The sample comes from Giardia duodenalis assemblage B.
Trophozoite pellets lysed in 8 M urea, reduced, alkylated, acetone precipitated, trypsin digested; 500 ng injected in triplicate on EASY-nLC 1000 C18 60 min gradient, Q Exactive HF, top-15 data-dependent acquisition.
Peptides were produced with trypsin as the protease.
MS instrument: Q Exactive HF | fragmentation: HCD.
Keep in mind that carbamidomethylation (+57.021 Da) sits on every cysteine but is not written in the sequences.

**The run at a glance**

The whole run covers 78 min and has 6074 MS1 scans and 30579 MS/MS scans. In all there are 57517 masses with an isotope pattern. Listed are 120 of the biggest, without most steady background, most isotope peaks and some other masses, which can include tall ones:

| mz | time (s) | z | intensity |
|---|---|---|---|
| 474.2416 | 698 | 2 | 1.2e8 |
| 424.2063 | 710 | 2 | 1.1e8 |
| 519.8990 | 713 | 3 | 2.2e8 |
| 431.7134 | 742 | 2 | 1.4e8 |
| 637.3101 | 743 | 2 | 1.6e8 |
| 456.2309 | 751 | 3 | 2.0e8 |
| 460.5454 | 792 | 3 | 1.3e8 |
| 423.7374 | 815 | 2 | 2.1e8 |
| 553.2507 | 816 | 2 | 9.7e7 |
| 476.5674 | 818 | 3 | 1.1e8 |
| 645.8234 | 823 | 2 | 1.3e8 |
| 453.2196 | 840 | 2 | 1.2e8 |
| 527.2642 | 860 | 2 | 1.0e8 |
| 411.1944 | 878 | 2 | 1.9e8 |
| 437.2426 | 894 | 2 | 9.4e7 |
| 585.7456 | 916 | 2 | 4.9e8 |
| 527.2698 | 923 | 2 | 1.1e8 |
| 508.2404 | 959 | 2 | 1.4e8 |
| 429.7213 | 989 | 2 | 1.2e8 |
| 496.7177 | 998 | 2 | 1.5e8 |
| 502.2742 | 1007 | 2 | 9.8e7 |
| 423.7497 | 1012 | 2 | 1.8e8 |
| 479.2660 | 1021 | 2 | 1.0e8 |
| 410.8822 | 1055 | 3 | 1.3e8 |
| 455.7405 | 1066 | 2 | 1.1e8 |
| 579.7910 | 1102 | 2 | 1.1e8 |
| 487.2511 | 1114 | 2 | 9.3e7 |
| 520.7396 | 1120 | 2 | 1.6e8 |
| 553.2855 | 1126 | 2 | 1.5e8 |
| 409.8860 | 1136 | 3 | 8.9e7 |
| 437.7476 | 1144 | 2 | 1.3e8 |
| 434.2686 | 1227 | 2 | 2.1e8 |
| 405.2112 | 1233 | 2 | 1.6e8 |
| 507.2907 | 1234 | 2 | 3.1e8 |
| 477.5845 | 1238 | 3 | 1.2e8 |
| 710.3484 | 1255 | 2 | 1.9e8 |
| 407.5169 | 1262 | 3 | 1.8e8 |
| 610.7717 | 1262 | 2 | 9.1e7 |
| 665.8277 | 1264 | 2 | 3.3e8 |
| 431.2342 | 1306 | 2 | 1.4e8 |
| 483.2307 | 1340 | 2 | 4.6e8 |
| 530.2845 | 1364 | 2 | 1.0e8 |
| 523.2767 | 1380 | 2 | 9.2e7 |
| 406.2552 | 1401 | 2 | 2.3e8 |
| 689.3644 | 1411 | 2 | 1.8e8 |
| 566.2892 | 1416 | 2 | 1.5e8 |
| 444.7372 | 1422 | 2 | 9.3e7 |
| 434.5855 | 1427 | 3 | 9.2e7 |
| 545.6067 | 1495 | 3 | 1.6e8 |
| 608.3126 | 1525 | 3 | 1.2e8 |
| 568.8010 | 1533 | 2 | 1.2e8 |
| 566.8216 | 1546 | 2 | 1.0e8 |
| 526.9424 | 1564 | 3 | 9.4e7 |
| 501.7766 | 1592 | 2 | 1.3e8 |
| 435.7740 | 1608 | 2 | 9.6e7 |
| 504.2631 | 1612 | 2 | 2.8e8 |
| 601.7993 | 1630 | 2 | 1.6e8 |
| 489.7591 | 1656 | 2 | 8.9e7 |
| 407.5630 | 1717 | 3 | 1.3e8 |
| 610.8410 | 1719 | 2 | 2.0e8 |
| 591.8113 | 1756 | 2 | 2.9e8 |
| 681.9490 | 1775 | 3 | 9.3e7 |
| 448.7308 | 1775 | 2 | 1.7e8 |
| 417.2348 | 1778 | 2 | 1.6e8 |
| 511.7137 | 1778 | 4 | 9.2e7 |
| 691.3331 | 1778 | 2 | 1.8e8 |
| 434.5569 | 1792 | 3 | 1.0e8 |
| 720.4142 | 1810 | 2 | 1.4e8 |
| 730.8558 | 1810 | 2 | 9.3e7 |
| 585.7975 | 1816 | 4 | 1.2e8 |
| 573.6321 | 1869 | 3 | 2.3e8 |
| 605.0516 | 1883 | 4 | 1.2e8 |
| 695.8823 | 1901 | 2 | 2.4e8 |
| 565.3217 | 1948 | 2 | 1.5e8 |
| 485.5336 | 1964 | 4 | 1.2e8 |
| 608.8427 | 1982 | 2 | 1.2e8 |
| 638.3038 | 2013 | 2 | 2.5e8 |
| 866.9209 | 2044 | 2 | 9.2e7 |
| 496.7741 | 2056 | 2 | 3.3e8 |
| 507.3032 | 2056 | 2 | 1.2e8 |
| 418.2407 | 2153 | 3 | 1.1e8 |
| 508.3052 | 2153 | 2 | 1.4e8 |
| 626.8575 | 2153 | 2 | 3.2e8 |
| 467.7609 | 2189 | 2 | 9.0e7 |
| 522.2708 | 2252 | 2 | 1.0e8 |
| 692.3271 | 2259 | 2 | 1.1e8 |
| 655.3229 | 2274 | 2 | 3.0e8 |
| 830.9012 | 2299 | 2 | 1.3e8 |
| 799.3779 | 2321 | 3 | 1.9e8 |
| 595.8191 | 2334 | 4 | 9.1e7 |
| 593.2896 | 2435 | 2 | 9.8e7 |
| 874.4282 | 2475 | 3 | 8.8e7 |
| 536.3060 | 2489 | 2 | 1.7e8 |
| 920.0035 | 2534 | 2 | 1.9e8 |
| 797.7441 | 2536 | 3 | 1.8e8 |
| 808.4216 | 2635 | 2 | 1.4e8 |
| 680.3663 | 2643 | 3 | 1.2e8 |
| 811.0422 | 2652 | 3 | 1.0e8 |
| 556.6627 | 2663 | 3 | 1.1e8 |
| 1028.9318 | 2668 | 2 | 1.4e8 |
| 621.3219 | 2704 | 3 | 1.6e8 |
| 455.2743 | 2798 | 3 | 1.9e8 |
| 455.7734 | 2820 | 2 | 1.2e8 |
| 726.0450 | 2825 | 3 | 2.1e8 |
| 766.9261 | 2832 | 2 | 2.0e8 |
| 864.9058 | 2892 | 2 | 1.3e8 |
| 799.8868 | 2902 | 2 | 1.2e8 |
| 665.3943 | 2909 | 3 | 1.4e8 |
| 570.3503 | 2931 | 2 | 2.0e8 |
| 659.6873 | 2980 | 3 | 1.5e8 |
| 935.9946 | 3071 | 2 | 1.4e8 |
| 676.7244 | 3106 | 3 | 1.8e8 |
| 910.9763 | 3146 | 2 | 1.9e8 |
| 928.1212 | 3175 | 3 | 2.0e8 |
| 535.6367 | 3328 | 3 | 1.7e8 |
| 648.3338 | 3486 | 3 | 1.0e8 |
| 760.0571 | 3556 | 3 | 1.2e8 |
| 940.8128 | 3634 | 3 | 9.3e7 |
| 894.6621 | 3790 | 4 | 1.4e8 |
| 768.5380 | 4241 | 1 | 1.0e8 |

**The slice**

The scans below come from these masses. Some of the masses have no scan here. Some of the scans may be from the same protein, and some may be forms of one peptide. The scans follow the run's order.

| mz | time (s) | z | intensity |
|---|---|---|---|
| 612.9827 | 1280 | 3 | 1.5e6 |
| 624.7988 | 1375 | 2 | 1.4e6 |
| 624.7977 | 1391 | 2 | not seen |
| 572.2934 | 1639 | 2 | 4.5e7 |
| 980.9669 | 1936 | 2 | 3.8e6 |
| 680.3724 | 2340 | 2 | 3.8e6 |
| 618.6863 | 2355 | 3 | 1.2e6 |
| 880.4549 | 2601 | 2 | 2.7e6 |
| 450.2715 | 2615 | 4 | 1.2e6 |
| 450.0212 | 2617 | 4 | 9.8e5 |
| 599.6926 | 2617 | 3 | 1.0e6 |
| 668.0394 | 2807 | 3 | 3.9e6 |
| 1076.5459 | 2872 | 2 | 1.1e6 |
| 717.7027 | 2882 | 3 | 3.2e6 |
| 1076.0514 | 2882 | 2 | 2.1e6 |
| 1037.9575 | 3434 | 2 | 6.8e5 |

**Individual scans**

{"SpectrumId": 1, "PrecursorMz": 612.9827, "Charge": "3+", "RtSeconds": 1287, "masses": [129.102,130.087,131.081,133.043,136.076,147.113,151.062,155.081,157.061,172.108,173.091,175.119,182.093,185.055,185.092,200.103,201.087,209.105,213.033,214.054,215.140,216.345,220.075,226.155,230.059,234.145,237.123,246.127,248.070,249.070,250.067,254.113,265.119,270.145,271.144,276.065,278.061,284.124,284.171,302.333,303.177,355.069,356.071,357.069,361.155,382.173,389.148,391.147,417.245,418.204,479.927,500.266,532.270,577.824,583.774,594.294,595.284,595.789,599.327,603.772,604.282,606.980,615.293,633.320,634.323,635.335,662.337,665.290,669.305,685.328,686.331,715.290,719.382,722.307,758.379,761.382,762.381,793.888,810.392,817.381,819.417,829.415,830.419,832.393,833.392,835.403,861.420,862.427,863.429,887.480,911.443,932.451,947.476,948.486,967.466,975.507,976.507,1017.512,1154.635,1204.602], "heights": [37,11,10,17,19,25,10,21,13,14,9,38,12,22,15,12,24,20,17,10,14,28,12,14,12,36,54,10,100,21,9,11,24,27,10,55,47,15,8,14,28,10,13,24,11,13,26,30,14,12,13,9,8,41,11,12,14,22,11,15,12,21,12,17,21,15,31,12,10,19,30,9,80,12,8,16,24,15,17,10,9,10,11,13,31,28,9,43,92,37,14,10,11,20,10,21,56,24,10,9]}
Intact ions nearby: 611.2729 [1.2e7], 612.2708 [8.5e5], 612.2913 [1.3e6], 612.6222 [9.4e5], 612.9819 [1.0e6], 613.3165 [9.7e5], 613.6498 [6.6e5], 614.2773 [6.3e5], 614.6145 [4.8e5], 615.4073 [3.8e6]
Possible peptides:
1) QAAEPADGPLPKPTTESK	99%
Identified fragments: 129.102 (y1-H2O) | 130.087 (y1-NH3) | 147.113 (y1) | 172.108 (a2) | 173.091 (y3-H2O^2+) | 182.093 (b2-H2O) | 200.103 (b2) | 234.145 (y2) | 254.113 (b3-NH3) | 271.144 (b3) | 284.124 (PAD internal) | 382.173 (b4-H2O) | 577.824 (y11^2+) | 606.980 (p-H2O^3+) | 635.335 (y12^2+) | 662.337 (y6) | 665.290 (b7-H2O) | 719.382 (y14^2+) | 722.307 (b8-H2O) | 793.888 (b16-NH3^2+) | 819.417 (y16^2+) | 887.480 (y8) | 932.451 (b10-H2O) | 1154.635 (y11)

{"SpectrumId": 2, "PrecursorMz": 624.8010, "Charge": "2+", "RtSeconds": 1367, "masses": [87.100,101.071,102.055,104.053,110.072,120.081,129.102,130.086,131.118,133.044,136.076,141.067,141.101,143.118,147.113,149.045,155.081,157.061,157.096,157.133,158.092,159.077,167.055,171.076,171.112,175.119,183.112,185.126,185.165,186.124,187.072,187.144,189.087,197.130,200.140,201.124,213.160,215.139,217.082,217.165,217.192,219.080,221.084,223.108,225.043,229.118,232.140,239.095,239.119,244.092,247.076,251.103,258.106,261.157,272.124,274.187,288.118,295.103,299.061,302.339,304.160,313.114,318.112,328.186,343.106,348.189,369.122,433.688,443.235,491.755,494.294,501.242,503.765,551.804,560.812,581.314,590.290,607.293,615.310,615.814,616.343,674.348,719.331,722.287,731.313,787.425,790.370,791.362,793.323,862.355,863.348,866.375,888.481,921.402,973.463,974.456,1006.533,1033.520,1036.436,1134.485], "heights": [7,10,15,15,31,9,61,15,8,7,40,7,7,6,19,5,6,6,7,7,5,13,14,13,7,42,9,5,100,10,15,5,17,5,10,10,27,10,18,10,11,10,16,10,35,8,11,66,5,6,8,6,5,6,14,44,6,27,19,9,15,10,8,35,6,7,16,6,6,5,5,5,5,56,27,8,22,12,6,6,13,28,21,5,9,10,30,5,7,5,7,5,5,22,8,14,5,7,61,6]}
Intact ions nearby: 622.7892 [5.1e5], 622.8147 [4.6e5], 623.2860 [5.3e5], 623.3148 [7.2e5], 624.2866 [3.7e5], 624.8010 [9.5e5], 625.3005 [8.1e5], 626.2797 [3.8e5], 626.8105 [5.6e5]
Possible peptides:
1) VIDMAESNDVR	99%
Identified fragments: 102.055 (imm. E) | 104.053 (imm. M) | 158.092 (y1-NH3) | 175.119 (y1) | 185.165 (a2) | 213.160 (b2) | 274.187 (y2) | 288.118 (AES internal) | 318.112 (DMA internal) | 328.186 (b3) | 590.290 (y5) | 719.331 (y6) | 790.370 (y7) | 921.402 (y8) | 1036.436 (y9)

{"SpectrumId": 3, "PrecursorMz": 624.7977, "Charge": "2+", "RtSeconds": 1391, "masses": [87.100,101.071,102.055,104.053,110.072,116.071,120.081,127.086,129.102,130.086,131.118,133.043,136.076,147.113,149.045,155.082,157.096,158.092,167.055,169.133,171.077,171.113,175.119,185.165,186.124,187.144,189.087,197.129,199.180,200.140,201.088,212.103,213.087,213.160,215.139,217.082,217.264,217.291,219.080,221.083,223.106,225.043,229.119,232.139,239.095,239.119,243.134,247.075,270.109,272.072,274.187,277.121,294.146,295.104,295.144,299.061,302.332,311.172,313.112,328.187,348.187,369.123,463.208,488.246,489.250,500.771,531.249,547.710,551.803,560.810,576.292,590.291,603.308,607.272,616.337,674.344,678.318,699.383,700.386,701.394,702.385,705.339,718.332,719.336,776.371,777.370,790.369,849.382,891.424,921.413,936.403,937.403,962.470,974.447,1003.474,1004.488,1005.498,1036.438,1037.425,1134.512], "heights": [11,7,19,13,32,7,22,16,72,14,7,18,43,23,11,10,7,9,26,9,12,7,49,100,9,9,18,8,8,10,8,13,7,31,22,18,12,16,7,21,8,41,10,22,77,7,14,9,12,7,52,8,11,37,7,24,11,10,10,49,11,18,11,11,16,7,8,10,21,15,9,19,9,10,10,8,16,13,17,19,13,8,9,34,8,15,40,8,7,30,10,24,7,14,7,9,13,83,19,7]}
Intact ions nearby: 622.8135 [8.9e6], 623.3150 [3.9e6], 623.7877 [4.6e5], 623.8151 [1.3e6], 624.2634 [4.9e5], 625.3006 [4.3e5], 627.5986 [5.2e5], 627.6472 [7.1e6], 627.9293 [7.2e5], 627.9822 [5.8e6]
Same precursor as scan 2 and at about the same time. Shared peaks include that scan's b3, y1, y2, y5, y6, y7, y8 and y9.
Possible peptides:
1) VIDMAESNDVR	99%
Identified fragments: 102.055 (imm. E) | 104.053 (imm. M) | 158.092 (y1-NH3) | 175.119 (y1) | 185.165 (a2) | 213.160 (b2) | 274.187 (y2) | 328.187 (b3) | 590.291 (y5) | 719.336 (y6) | 790.369 (y7) | 921.413 (y8) | 1036.438 (y9)

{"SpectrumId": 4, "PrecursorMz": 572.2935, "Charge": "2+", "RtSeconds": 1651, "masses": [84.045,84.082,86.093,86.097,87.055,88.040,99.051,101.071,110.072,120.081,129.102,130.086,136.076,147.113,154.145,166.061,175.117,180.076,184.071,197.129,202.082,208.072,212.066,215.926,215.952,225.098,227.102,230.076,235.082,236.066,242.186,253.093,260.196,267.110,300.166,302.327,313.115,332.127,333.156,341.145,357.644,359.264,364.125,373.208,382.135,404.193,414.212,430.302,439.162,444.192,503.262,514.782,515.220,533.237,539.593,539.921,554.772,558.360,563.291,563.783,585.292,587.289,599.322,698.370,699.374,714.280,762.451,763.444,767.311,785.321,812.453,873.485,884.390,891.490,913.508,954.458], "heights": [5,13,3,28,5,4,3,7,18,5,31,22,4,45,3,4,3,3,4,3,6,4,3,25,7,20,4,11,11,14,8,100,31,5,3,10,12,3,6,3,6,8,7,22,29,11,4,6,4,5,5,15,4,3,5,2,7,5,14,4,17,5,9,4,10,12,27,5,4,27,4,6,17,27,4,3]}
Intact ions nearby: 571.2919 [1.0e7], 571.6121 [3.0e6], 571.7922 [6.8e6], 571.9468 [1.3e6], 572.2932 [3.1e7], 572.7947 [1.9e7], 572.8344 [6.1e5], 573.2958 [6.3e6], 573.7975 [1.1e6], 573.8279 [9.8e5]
Possible peptides:
1) DHEGFQAVLK	99%
Identified fragments: 84.045 (imm. E-H2O) | 84.082 (imm. K-NH3) | 86.097 (imm. L/I) | 88.040 (a1) | 101.071 (imm. Q) | 110.072 (imm. H) | 120.081 (imm. F) | 129.102 (y1-H2O) | 130.086 (y1-NH3) | 147.113 (y1) | 225.098 (a2) | 235.082 (b2-H2O) | 242.186 (y2-H2O) | 253.093 (b2) | 260.196 (y2) | 267.110 (HE internal) | 333.156 (GFQ internal) | 357.644 (b6^2+) | 359.264 (y3) | 364.125 (b3-H2O) | 382.135 (b3) | 404.193 (GFQA internal) | 430.302 (y4) | 439.162 (b4) | 514.782 (y9^2+) | 558.360 (y5) | 563.291 (p-H2O^2+) | 563.783 (p-NH3^2+) | 714.280 (b6) | 762.451 (y7) | 767.311 (b7-H2O) | 785.321 (b7) | 873.485 (y8-H2O) | 884.390 (b8) | 891.490 (y8)

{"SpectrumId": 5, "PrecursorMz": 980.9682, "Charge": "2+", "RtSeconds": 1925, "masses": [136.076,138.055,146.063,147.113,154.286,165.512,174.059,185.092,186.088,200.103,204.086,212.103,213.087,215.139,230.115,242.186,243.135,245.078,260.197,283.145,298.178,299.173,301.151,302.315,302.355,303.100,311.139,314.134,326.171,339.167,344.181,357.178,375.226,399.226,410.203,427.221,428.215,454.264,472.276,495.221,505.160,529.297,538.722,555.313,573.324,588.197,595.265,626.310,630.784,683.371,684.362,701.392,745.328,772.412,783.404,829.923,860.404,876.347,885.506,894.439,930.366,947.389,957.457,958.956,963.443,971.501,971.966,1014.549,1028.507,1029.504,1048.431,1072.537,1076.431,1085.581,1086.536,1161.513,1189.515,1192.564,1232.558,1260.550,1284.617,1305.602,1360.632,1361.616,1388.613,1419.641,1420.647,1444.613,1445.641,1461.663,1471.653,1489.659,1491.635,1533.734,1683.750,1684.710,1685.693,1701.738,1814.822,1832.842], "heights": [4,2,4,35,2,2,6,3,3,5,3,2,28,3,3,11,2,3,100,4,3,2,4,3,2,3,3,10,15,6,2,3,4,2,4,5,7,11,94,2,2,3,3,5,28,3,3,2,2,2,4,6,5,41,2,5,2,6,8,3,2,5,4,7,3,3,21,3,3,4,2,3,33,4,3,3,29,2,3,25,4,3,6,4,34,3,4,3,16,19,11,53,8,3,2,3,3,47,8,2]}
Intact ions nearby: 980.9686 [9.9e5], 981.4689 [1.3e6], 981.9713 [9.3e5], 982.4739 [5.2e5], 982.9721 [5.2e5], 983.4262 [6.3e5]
Possible peptides:
1) [+42.0106]-MEDSTNRAEIAQTPDLK	99%
Identified fragments: 146.063 (a1) | 147.113 (y1) | 174.059 (b1) | 185.092 (PD-CO internal) | 200.103 (AQ internal) | 212.103 (QT-H2O internal) | 213.087 (PD internal) | 230.115 (QT internal) | 242.186 (y2-H2O) | 245.078 (ED internal) | 260.197 (y2) | 301.151 (AQT internal) | 303.100 (b2) | 314.134 (TPD internal) | 326.171 (PDL internal) | 375.226 (y3) | 427.221 (TPDL internal) | 454.264 (y4-H2O) | 472.276 (y4) | 505.160 (b4) | 538.722 (b9^2+) | 555.313 (y5-H2O) | 573.324 (y5) | 588.197 (b5-H2O) | 595.265 (b10^2+) | 630.784 (b11^2+) | 683.371 (y6-H2O) | 684.362 (y6-NH3) | 745.328 (b13^2+) | 772.412 (y7) | 829.923 (y15^2+) | 876.347 (b7) | 885.506 (y8) | 894.439 (y16^2+) | 930.366 (b8-NH3) | 947.389 (b8) | 971.966 (p-H2O^2+) | 1014.549 (y9) | 1048.431 (a9) | 1076.431 (b9) | 1085.581 (y10) | 1161.513 (a10) | 1189.515 (b10) | 1232.558 (a11) | 1260.550 (b11) | 1388.613 (b12) | 1461.663 (a13) | 1471.653 (b13-H2O) | 1489.659 (b13) | 1684.710 (b15-NH3) | 1701.738 (b15) | 1814.822 (b16)
Probable second peptide in the scan: EINALNNYASSHIDEAAK (2+), giving 243.135 (b2) | 357.178 (b3) | 428.215 (b4) | 783.404 (y7) | 957.457 (y9) | 1028.507 (y10) | 1305.602 (y12) | 1419.641 (y13)

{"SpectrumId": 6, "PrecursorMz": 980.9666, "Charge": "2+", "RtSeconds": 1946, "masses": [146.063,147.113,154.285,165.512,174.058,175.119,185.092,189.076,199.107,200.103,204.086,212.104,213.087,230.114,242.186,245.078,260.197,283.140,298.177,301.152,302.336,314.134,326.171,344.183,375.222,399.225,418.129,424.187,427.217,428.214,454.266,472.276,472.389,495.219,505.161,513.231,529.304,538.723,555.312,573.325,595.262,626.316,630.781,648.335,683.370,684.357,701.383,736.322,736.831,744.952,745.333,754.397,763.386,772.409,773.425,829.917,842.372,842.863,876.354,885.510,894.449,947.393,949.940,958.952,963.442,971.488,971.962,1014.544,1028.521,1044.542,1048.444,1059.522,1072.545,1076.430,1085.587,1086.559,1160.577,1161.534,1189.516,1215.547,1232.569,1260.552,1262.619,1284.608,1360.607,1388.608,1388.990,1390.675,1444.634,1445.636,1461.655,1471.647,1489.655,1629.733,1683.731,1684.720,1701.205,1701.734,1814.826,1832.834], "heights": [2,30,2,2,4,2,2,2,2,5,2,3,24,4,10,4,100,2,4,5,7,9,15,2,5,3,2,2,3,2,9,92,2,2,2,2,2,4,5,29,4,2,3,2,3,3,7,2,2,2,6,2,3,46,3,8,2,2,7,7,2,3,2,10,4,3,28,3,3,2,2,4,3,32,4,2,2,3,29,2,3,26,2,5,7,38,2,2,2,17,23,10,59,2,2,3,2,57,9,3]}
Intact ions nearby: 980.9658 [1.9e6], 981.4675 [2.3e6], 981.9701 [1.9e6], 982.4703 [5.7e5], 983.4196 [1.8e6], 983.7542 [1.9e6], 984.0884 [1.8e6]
The same precursor as scan 5 and at about the same time. Recurring here: that scan's y3, y4, y5, y8, y9, y10, y15^2+ and y16^2+.
Possible peptides:
1) [+42.0106]-MEDSTNRAEIAQTPDLK	99%
Identified fragments: 146.063 (a1) | 147.113 (y1) | 174.058 (b1) | 185.092 (PD-CO internal) | 199.107 (TP internal) | 200.103 (AQ internal) | 212.104 (QT-H2O internal) | 213.087 (PD internal) | 230.114 (QT internal) | 242.186 (y2-H2O) | 245.078 (ED internal) | 260.197 (y2) | 283.140 (AQT-H2O internal) | 301.152 (AQT internal) | 314.134 (TPD internal) | 326.171 (PDL internal) | 375.222 (y3) | 418.129 (b3) | 427.217 (TPDL internal) | 454.266 (y4-H2O) | 472.276 (y4) | 505.161 (b4) | 538.723 (b9^2+) | 555.312 (y5-H2O) | 573.325 (y5) | 595.262 (b10^2+) | 630.781 (b11^2+) | 683.370 (y6-H2O) | 684.357 (y6-NH3) | 701.383 (y6) | 736.322 (b13-H2O^2+) | 745.333 (b13^2+) | 829.917 (y15^2+) | 842.372 (b15-H2O^2+) | 842.863 (b15-NH3^2+) | 876.354 (b7) | 885.510 (y8) | 894.449 (y16^2+) | 947.393 (b8) | 971.962 (p-H2O^2+) | 1014.544 (y9) | 1076.430 (b9) | 1085.587 (y10) | 1189.516 (b10) | 1260.552 (b11) | 1388.608 (b12) | 1461.655 (a13) | 1471.647 (b13-H2O) | 1489.655 (b13) | 1683.731 (b15-H2O) | 1684.720 (b15-NH3) | 1701.734 (b15) | 1814.826 (b16)

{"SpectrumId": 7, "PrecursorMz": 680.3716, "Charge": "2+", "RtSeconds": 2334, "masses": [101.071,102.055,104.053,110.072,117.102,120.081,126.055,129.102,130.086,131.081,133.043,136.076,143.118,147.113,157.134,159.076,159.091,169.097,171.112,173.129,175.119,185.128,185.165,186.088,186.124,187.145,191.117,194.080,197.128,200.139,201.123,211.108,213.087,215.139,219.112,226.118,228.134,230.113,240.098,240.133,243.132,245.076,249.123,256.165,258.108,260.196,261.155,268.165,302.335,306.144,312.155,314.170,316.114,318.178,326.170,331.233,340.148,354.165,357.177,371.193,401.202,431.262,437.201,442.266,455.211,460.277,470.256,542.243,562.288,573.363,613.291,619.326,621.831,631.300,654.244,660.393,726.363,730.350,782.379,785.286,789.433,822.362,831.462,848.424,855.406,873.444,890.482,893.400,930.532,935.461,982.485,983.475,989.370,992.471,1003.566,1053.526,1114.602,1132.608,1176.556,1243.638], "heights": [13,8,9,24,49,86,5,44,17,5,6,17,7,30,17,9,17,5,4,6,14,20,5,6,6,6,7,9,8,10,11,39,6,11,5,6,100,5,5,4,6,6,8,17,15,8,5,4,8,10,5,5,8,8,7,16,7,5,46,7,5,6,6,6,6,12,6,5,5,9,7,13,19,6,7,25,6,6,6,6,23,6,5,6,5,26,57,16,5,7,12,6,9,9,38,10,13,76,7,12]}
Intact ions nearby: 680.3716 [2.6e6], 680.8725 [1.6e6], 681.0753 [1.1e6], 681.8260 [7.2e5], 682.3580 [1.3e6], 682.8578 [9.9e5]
Possible peptides:
1) VQELTESLEALK	99%
Identified fragments: 101.071 (imm. Q) | 102.055 (imm. E) | 129.102 (y1-H2O) | 130.086 (y1-NH3) | 147.113 (y1) | 157.134 (AL-CO internal) | 173.129 (SL-CO internal) | 185.128 (AL internal) | 187.145 (LT-CO internal) | 197.128 (LT-H2O internal) | 200.139 (a2) | 201.123 (SL internal) | 211.108 (b2-NH3) | 215.139 (LT internal) | 228.134 (b2) | 230.113 (QE-CO internal) | 240.098 (QE-H2O internal) | 243.132 (EL internal) | 258.108 (QE internal) | 260.196 (y2) | 314.170 (LEA internal) | 331.233 (y3) | 340.148 (b3-NH3) | 357.177 (b3) | 371.193 (QEL internal) | 401.202 (SLEA internal) | 442.266 (y4-H2O) | 460.277 (y4) | 470.256 (b4) | 573.363 (y5) | 621.831 (y11-H2O^2+) | 660.393 (y6) | 789.433 (y7) | 890.482 (y8) | 1003.566 (y9) | 1114.602 (y10-H2O) | 1132.608 (y10) | 1243.638 (y11-NH3)

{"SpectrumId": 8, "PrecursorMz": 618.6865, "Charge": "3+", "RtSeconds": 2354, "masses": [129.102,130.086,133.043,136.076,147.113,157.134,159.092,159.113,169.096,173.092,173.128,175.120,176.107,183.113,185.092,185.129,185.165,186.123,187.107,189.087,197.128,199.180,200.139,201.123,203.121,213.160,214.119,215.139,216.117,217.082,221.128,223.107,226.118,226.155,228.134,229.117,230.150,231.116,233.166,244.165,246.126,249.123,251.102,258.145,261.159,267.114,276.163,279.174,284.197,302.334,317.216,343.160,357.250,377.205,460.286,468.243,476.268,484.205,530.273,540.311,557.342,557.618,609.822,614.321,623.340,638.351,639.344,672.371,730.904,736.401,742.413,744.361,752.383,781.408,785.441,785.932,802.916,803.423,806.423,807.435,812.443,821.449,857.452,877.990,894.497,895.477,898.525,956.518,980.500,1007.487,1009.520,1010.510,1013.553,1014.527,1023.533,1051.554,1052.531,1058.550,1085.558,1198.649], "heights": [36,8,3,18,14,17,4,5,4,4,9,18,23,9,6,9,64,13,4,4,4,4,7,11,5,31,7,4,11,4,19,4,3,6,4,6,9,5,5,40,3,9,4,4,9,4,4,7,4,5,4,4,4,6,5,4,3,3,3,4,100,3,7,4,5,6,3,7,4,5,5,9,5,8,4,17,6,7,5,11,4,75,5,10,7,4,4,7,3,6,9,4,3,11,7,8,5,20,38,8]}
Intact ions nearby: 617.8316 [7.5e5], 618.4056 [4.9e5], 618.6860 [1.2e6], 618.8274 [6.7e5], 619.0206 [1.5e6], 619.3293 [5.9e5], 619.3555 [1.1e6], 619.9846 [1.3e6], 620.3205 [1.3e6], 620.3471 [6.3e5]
Possible peptides:
1) VLASTNRVDILDPALTR	99%
Identified fragments: 175.120 (y1) | 185.165 (a2) | 186.123 (y3-H2O^2+) | 213.160 (b2) | 276.163 (y2) | 279.174 (y5^2+) | 284.197 (b3) | 460.286 (y4) | 540.311 (y5-NH3) | 557.342 (y5) | 672.371 (y6) | 742.413 (b7) | 785.441 (y7) | 785.932 (y14^2+) | 812.443 (y15-H2O^2+) | 821.449 (y15^2+) | 877.990 (y16^2+) | 898.525 (y8) | 956.518 (b9) | 1013.553 (y9)

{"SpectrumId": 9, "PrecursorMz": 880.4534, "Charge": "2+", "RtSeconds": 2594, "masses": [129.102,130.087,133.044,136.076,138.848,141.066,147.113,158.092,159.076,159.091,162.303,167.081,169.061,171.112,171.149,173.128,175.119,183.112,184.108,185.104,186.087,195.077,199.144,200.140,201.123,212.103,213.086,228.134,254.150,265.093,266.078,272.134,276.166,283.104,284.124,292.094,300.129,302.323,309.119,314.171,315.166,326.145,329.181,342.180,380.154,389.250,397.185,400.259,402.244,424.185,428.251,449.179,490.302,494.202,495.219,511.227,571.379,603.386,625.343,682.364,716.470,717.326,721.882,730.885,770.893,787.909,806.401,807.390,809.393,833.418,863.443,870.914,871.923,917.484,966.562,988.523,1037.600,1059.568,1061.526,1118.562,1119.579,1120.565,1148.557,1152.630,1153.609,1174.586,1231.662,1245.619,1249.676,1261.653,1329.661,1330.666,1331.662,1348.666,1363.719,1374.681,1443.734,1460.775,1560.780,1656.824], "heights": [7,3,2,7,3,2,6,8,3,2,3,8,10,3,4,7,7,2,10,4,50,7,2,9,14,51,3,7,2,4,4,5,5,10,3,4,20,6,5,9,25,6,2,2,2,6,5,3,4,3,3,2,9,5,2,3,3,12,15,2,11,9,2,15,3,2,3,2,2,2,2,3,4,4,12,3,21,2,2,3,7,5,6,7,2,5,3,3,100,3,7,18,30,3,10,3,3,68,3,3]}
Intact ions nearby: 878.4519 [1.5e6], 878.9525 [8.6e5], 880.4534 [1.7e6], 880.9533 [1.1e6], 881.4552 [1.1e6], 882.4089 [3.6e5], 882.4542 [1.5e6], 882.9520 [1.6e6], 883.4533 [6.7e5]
Possible peptides:
1) NANPNPDASYILTLTR	99%
Identified fragments: 136.076 (imm. Y) | 141.066 (AS-H2O internal) | 158.092 (a2) | 159.076 (AS internal) | 169.061 (b2-NH3) | 175.119 (y1) | 184.108 (NP-CO internal) | 186.087 (b2) | 212.103 (NP internal) | 213.086 (PD internal) | 272.134 (a3) | 276.166 (y2) | 283.104 (b3-NH3) | 284.124 (PDA internal) | 300.129 (b3) | 326.145 (NPN internal) | 380.154 (b4-NH3) | 389.250 (y3) | 397.185 (b4) | 424.185 (PNPD internal) | 490.302 (y4) | 494.202 (b5-NH3) | 495.219 (PNPDA internal) | 511.227 (b5) | 603.386 (y5) | 625.343 (y11^2+) | 682.364 (y12^2+) | 716.470 (y6) | 721.882 (y13-H2O^2+) | 730.885 (y13^2+) | 787.909 (y14^2+) | 966.562 (y8) | 1037.600 (y9) | 1152.630 (y10) | 1231.662 (y11-H2O) | 1249.676 (y11) | 1363.719 (y12) | 1443.734 (y13-NH3) | 1460.775 (y13)

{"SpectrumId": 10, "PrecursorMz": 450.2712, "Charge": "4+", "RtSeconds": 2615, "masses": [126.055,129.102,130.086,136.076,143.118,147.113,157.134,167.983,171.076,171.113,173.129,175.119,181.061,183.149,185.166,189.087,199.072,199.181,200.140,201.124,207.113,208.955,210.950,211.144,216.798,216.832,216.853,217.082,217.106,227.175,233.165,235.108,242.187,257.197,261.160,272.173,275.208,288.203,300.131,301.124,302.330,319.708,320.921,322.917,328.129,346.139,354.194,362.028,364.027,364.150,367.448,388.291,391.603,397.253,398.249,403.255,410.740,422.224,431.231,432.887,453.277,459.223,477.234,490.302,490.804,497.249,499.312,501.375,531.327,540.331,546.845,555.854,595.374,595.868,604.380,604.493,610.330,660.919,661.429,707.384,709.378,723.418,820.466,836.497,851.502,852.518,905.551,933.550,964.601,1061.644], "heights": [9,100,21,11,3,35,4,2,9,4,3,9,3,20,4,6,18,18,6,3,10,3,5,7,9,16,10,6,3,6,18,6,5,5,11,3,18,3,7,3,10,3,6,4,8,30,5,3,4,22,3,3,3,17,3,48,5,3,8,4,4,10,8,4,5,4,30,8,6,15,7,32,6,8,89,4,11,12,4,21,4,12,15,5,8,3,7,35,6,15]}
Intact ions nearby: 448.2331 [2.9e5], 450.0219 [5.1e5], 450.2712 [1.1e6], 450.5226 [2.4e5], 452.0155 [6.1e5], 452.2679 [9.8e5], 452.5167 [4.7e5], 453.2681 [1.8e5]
Possible peptides:
1) ESFLLPLQRPDLLKK picked at isotope +1	99%
Identified fragments: 129.102 (y1-H2O) | 130.086 (y1-NH3) | 147.113 (y1) | 183.149 (LP-CO internal) | 189.087 (a2) | 199.072 (b2-H2O) | 199.181 (LL-CO internal) | 207.113 (SF-CO internal) | 211.144 (LP internal) | 217.082 (b2) | 227.175 (LL internal) | 233.165 (FL-CO internal) | 235.108 (SF internal) | 242.187 (LK internal) | 257.197 (y2-H2O) | 261.160 (FL internal) | 275.208 (y2) | 346.139 (b3-H2O) | 364.150 (b3) | 388.291 (y3) | 398.249 (LQR internal) | 403.255 (y10^3+) | 459.223 (b4-H2O) | 477.234 (b4) | 490.302 (y8-H2O^2+) | 490.804 (y8-H2O^2+ 13C) | 497.249 (QRPD internal) | 499.312 (y8^2+) | 501.375 (y4) | 546.845 (y9-H2O^2+) | 555.854 (y9^2+) | 595.374 (y10-H2O^2+) | 595.868 (y10-NH3^2+) | 604.380 (y10^2+) | 660.919 (y11^2+) | 707.384 (PLQRPD internal)

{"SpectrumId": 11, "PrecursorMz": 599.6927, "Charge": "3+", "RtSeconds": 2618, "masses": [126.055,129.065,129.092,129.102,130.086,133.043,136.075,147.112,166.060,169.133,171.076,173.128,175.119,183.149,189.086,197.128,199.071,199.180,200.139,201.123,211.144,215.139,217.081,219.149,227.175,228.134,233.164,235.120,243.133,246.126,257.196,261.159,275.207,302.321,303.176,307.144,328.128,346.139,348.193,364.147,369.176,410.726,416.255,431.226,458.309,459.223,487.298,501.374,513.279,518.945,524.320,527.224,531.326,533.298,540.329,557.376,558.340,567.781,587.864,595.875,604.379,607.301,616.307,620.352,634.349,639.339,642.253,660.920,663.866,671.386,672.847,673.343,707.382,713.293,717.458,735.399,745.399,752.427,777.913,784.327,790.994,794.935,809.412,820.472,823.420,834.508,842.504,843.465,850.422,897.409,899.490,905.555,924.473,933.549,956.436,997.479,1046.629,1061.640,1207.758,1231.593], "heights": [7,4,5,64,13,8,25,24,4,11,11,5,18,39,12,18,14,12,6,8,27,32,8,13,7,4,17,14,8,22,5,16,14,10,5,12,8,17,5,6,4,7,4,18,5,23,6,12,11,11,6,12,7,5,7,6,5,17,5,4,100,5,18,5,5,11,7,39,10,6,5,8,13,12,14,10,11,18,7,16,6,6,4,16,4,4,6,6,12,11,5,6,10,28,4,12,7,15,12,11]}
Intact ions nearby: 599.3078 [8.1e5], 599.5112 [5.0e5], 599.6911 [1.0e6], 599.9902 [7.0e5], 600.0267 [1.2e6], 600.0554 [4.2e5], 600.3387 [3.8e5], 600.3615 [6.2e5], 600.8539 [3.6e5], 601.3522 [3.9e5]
Possible peptides:
1) ESFLLPLQRPDLLKK	99%
Identified fragments: 129.102 (y1-H2O) | 130.086 (y1-NH3) | 147.112 (y1) | 189.086 (a2) | 199.071 (b2-H2O) | 217.081 (b2) | 257.196 (y2-H2O) | 275.207 (y2) | 346.139 (b3-H2O) | 348.193 (SFL internal) | 364.147 (b3) | 459.223 (b4-H2O) | 501.374 (y4) | 604.379 (y10^2+) | 660.920 (y11^2+) | 707.382 (PLQRPD internal) | 717.458 (y12^2+) | 790.994 (y13^2+) | 834.508 (y14^2+) | 1207.758 (y10)
Probable second peptide in the scan: DIKPANIFLAADGYCK (3+), giving 307.144 (y2) | 527.224 (y4) | 642.253 (y5) | 713.293 (y6) | 752.427 (b7) | 784.327 (y7) | 897.409 (y8) | 899.490 (b8)

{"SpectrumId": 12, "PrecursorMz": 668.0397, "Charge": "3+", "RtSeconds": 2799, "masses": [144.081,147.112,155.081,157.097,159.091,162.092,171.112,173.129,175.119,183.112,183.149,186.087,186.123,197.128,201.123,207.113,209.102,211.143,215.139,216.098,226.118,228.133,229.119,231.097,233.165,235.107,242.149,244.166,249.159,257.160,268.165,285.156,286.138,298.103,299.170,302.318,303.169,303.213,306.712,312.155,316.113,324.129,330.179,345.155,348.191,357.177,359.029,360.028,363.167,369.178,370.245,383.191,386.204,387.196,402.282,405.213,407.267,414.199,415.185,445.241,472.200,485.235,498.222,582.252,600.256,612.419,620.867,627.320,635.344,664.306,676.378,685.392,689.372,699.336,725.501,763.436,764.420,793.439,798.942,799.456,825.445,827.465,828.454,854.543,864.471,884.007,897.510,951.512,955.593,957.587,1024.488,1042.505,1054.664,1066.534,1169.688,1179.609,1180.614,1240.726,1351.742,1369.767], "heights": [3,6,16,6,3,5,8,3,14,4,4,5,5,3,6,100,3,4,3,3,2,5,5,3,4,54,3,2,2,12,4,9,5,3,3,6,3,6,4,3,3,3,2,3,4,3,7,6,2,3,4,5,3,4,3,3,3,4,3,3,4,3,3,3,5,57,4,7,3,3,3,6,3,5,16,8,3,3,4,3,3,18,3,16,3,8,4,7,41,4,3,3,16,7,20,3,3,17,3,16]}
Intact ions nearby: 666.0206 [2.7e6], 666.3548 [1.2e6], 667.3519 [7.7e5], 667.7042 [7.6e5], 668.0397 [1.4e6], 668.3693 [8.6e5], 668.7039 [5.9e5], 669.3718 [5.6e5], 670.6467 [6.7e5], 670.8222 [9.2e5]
Possible peptides:
1) SFIGAGVEADVTEIPLVKR picked at isotope +1	99%
Identified fragments: 157.097 (GV internal) | 171.112 (IG internal) | 173.129 (VT-CO internal) | 175.119 (y1) | 183.112 (VT-H2O internal) | 183.149 (IP-CO internal) | 186.087 (GAG internal) | 201.123 (VT internal) | 207.113 (a2) | 211.143 (IP internal) | 228.133 (AGV internal) | 229.119 (VE internal) | 231.097 (TE internal) | 235.107 (b2) | 242.149 (IGA internal) | 285.156 (GAGV internal) | 286.138 (GVE internal) | 298.103 (EAD-H2O internal) | 299.170 (IGAG internal) | 303.213 (y2) | 306.712 (y5^2+) | 316.113 (EAD internal) | 330.179 (b3-H2O) | 348.191 (b3) | 357.177 (AGVE internal) | 402.282 (y3) | 405.213 (b4) | 415.185 (VEAD internal) | 612.419 (y5) | 620.867 (y11^2+) | 676.378 (y12-H2O^2+) | 685.392 (y12^2+) | 725.501 (y6) | 763.436 (y14^2+) | 798.942 (y15^2+) | 827.465 (y16^2+) | 854.543 (y7) | 884.007 (y17^2+) | 955.593 (y8) | 1054.664 (y9) | 1169.688 (y10) | 1240.726 (y11) | 1351.742 (y12-H2O) | 1369.767 (y12)

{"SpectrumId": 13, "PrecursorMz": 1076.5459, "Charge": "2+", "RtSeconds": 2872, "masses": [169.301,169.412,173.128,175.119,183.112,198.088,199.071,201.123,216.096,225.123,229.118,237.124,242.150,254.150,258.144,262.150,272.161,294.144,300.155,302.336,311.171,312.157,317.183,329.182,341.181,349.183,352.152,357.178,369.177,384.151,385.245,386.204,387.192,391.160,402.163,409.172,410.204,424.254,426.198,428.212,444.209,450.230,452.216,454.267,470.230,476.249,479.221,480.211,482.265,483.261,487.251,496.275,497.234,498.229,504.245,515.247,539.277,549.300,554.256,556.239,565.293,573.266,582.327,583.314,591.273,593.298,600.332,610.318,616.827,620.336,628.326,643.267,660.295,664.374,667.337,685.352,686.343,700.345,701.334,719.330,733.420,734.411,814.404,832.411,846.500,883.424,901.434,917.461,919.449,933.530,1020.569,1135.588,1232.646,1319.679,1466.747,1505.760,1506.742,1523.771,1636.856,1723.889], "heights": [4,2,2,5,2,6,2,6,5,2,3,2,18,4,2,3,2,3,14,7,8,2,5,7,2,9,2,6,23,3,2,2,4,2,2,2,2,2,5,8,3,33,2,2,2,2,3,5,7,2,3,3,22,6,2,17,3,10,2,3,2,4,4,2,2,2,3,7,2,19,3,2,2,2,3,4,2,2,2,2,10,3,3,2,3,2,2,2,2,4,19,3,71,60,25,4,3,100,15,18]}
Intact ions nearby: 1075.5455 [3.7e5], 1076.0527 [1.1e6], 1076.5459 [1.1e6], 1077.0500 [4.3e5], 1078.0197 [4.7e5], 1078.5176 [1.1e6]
Possible peptides:
1) ADIQSIGFSPDSSIIAVTSSR picked at isotope +1	99%
Identified fragments: 173.128 (SI-CO internal) | 175.119 (y1) | 183.112 (SI-H2O internal) | 198.088 (QS-H2O internal) | 201.123 (SI internal) | 216.096 (QS internal) | 229.118 (DI internal) | 242.150 (IQ internal) | 258.144 (SIG internal) | 262.150 (y2) | 272.161 (a3) | 300.155 (b3) | 311.171 (IQS-H2O internal) | 329.182 (IQS internal) | 349.183 (y3) | 357.178 (DIQ internal) | 385.245 (SIIA internal) | 386.204 (QSIG internal) | 410.204 (b4-H2O) | 428.212 (b4) | 444.209 (DIQS internal) | 450.230 (y4) | 487.251 (a5) | 497.234 (b5-H2O) | 515.247 (b5) | 549.300 (y5) | 600.332 (a6) | 610.318 (b6-H2O) | 616.827 (y12^2+) | 620.336 (y6) | 628.326 (b6) | 667.337 (b7-H2O) | 685.352 (b7) | 733.420 (y7) | 814.404 (b8-H2O) | 832.411 (b8) | 846.500 (y8) | 901.434 (b9-H2O) | 917.461 (y18-H2O^2+) | 919.449 (b9) | 933.530 (y9) | 1020.569 (y10) | 1135.588 (y11) | 1232.646 (y12) | 1319.679 (y13) | 1466.747 (y14) | 1505.760 (y15-H2O) | 1506.742 (y15-NH3) | 1523.771 (y15) | 1636.856 (y16) | 1723.889 (y17)

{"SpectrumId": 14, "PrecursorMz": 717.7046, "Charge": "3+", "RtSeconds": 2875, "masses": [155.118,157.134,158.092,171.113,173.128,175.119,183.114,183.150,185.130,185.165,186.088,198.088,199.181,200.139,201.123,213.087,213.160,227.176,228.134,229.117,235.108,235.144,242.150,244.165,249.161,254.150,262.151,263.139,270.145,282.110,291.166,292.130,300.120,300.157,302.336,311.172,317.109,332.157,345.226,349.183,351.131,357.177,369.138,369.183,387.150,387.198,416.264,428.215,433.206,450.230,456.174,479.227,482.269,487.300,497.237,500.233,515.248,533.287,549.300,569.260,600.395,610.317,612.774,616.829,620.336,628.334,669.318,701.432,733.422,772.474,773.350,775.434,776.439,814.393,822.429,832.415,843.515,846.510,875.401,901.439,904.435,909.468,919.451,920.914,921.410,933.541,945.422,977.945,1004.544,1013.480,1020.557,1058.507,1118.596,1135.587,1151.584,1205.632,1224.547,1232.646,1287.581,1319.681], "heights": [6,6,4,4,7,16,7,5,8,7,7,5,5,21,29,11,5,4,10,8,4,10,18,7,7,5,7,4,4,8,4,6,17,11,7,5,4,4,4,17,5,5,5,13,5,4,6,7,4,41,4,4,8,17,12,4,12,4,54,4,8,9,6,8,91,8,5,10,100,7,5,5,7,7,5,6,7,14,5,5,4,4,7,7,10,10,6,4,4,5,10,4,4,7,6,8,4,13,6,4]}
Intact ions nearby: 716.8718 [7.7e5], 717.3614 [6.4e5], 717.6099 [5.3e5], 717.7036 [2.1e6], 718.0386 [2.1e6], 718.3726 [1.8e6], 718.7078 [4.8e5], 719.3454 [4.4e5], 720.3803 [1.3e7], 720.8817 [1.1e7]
Possible peptides:
1) ADIQSIGFSPDSSIIAVTSSR	99%
Identified fragments: 157.134 (IA-CO internal) | 158.092 (y1-NH3) | 171.113 (IG internal) | 173.128 (SI-CO internal) | 175.119 (y1) | 183.114 (SI-H2O internal) | 185.130 (IA internal) | 199.181 (II-CO internal) | 201.123 (SI internal) | 213.087 (PD internal) | 227.176 (II internal) | 229.117 (DI internal) | 235.108 (FS internal) | 242.150 (IQ internal) | 262.151 (y2) | 282.110 (SPD-H2O internal) | 292.130 (GFS internal) | 300.120 (SPD internal) | 300.157 (b3) | 332.157 (y3-NH3) | 349.183 (y3) | 357.177 (DIQ internal) | 387.150 (SPDS internal) | 428.215 (b4) | 433.206 (y4-NH3) | 450.230 (y4) | 497.237 (b5-H2O) | 500.233 (PDSSI internal) | 515.248 (b5) | 549.300 (y5) | 610.317 (b6-H2O) | 616.829 (y12^2+) | 620.336 (y6) | 628.334 (b6) | 733.422 (y7) | 832.415 (b8) | 846.510 (y8) | 901.439 (b9-H2O) | 919.451 (b9) | 933.541 (y9) | 1020.557 (y10) | 1135.587 (y11) | 1232.646 (y12) | 1287.581 (b13-H2O) | 1319.681 (y13)
Probable second peptide in the scan: HRDAGPVFNDDIQGTGCIAAATIAAGLR (4+), giving 345.226 (y3) | 416.264 (y4) | 487.300 (y5) | 701.432 (y7) | 772.474 (y8) | 1224.547 (b11)

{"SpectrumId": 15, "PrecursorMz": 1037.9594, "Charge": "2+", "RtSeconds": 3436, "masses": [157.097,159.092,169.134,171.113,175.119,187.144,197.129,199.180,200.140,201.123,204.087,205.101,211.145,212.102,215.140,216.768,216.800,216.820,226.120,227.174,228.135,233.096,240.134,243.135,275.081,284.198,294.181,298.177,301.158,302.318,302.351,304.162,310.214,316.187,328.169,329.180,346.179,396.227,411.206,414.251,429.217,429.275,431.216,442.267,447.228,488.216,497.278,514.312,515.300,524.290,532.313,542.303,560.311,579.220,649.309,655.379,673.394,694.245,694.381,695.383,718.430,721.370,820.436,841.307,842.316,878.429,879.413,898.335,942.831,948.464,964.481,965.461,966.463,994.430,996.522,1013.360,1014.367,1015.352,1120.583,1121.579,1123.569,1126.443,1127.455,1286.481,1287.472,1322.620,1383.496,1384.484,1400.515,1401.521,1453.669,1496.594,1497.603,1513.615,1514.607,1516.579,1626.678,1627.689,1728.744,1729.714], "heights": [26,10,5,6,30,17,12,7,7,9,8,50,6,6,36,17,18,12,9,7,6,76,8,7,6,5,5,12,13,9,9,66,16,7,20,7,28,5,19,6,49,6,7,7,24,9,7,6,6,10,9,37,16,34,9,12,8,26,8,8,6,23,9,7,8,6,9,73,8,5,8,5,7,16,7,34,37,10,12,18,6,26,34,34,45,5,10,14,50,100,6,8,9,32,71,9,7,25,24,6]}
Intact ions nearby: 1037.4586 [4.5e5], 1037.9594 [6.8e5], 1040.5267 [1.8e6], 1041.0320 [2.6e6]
Possible peptides:
1) TMLTLLNCLDGFDCDER picked at isotope +2	95%
Identified fragments: 175.119 (y1) | 187.144 (LT-CO internal) | 197.129 (LT-H2O internal) | 199.180 (LL-CO internal) | 200.140 (LN-CO internal) | 205.101 (a2) | 215.140 (LT internal) | 227.174 (LL internal) | 228.135 (LN internal) | 233.096 (b2) | 275.081 (NC internal) | 304.162 (y2) | 328.169 (b3-H2O) | 346.179 (b3) | 429.217 (b4-H2O) | 442.267 (TLLN internal) | 447.228 (b4) | 532.313 (a5) | 542.303 (b5-H2O) | 560.311 (b5) | 579.220 (y4) | 655.379 (b6-H2O) | 673.394 (b6) | 694.245 (y5) | 841.307 (y6) | 842.316 (y6 13C) | 898.335 (y7) | 1013.360 (y8) | 1014.367 (y8 13C) | 1126.443 (y9) | 1127.455 (y9 13C) | 1286.481 (y10) | 1383.496 (y11-NH3) | 1400.515 (y11) | 1401.521 (y11 13C) | 1496.594 (y12-NH3) | 1497.603 (y12-NH3 13C) | 1513.615 (y12) | 1514.607 (y12 13C) | 1626.678 (y13) | 1627.689 (y13 13C)

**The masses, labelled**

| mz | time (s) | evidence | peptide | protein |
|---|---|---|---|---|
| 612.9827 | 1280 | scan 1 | QAAEPADGPLPKPTTESK | - |
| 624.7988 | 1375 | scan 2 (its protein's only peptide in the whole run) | VIDMAESNDVR | Uncharacterized protein (A0A132NTD8) (rests on one peptide) |
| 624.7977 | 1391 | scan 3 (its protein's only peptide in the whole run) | VIDMAESNDVR | Uncharacterized protein (A0A132NTD8) (rests on one peptide) |
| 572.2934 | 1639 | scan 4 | DHEGFQAVLK | - |
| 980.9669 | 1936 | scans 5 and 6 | [+42.0106]-MEDSTNRAEIAQTPDLK | - |
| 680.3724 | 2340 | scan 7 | VQELTESLEALK | - |
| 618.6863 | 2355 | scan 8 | VLASTNRVDILDPALTR | 26S protease regulatory subunit 6A (A0A132NVD2) |
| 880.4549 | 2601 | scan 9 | NANPNPDASYILTLTR | - |
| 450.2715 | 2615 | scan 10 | ESFLLPLQRPDLLKK picked at isotope +1 | 26S protease regulatory subunit 6A (A0A132NVD2) |
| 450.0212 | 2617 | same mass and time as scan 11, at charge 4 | ESFLLPLQRPDLLKK | 26S protease regulatory subunit 6A (A0A132NVD2) |
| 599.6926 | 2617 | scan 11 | ESFLLPLQRPDLLKK | 26S protease regulatory subunit 6A (A0A132NVD2) |
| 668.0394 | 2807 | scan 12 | SFIGAGVEADVTEIPLVKR picked at isotope +1 | - |
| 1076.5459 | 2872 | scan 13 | ADIQSIGFSPDSSIIAVTSSR picked at isotope +1 | - |
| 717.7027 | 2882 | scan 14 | ADIQSIGFSPDSSIIAVTSSR | - |
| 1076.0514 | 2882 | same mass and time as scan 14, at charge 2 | ADIQSIGFSPDSSIIAVTSSR | - |
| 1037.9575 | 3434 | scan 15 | TMLTLLNCLDGFDCDER picked at isotope +2 | 26S protease regulatory subunit 6A (A0A132NVD2) |

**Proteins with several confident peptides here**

- Scans 8, 10, 11 and 15: 3 peptides of 26S protease regulatory subunit 6A (QR46_2001, A0A132NVD2). These scans cover residues 239-253, 359-375 and 378-394 of its 501 residues.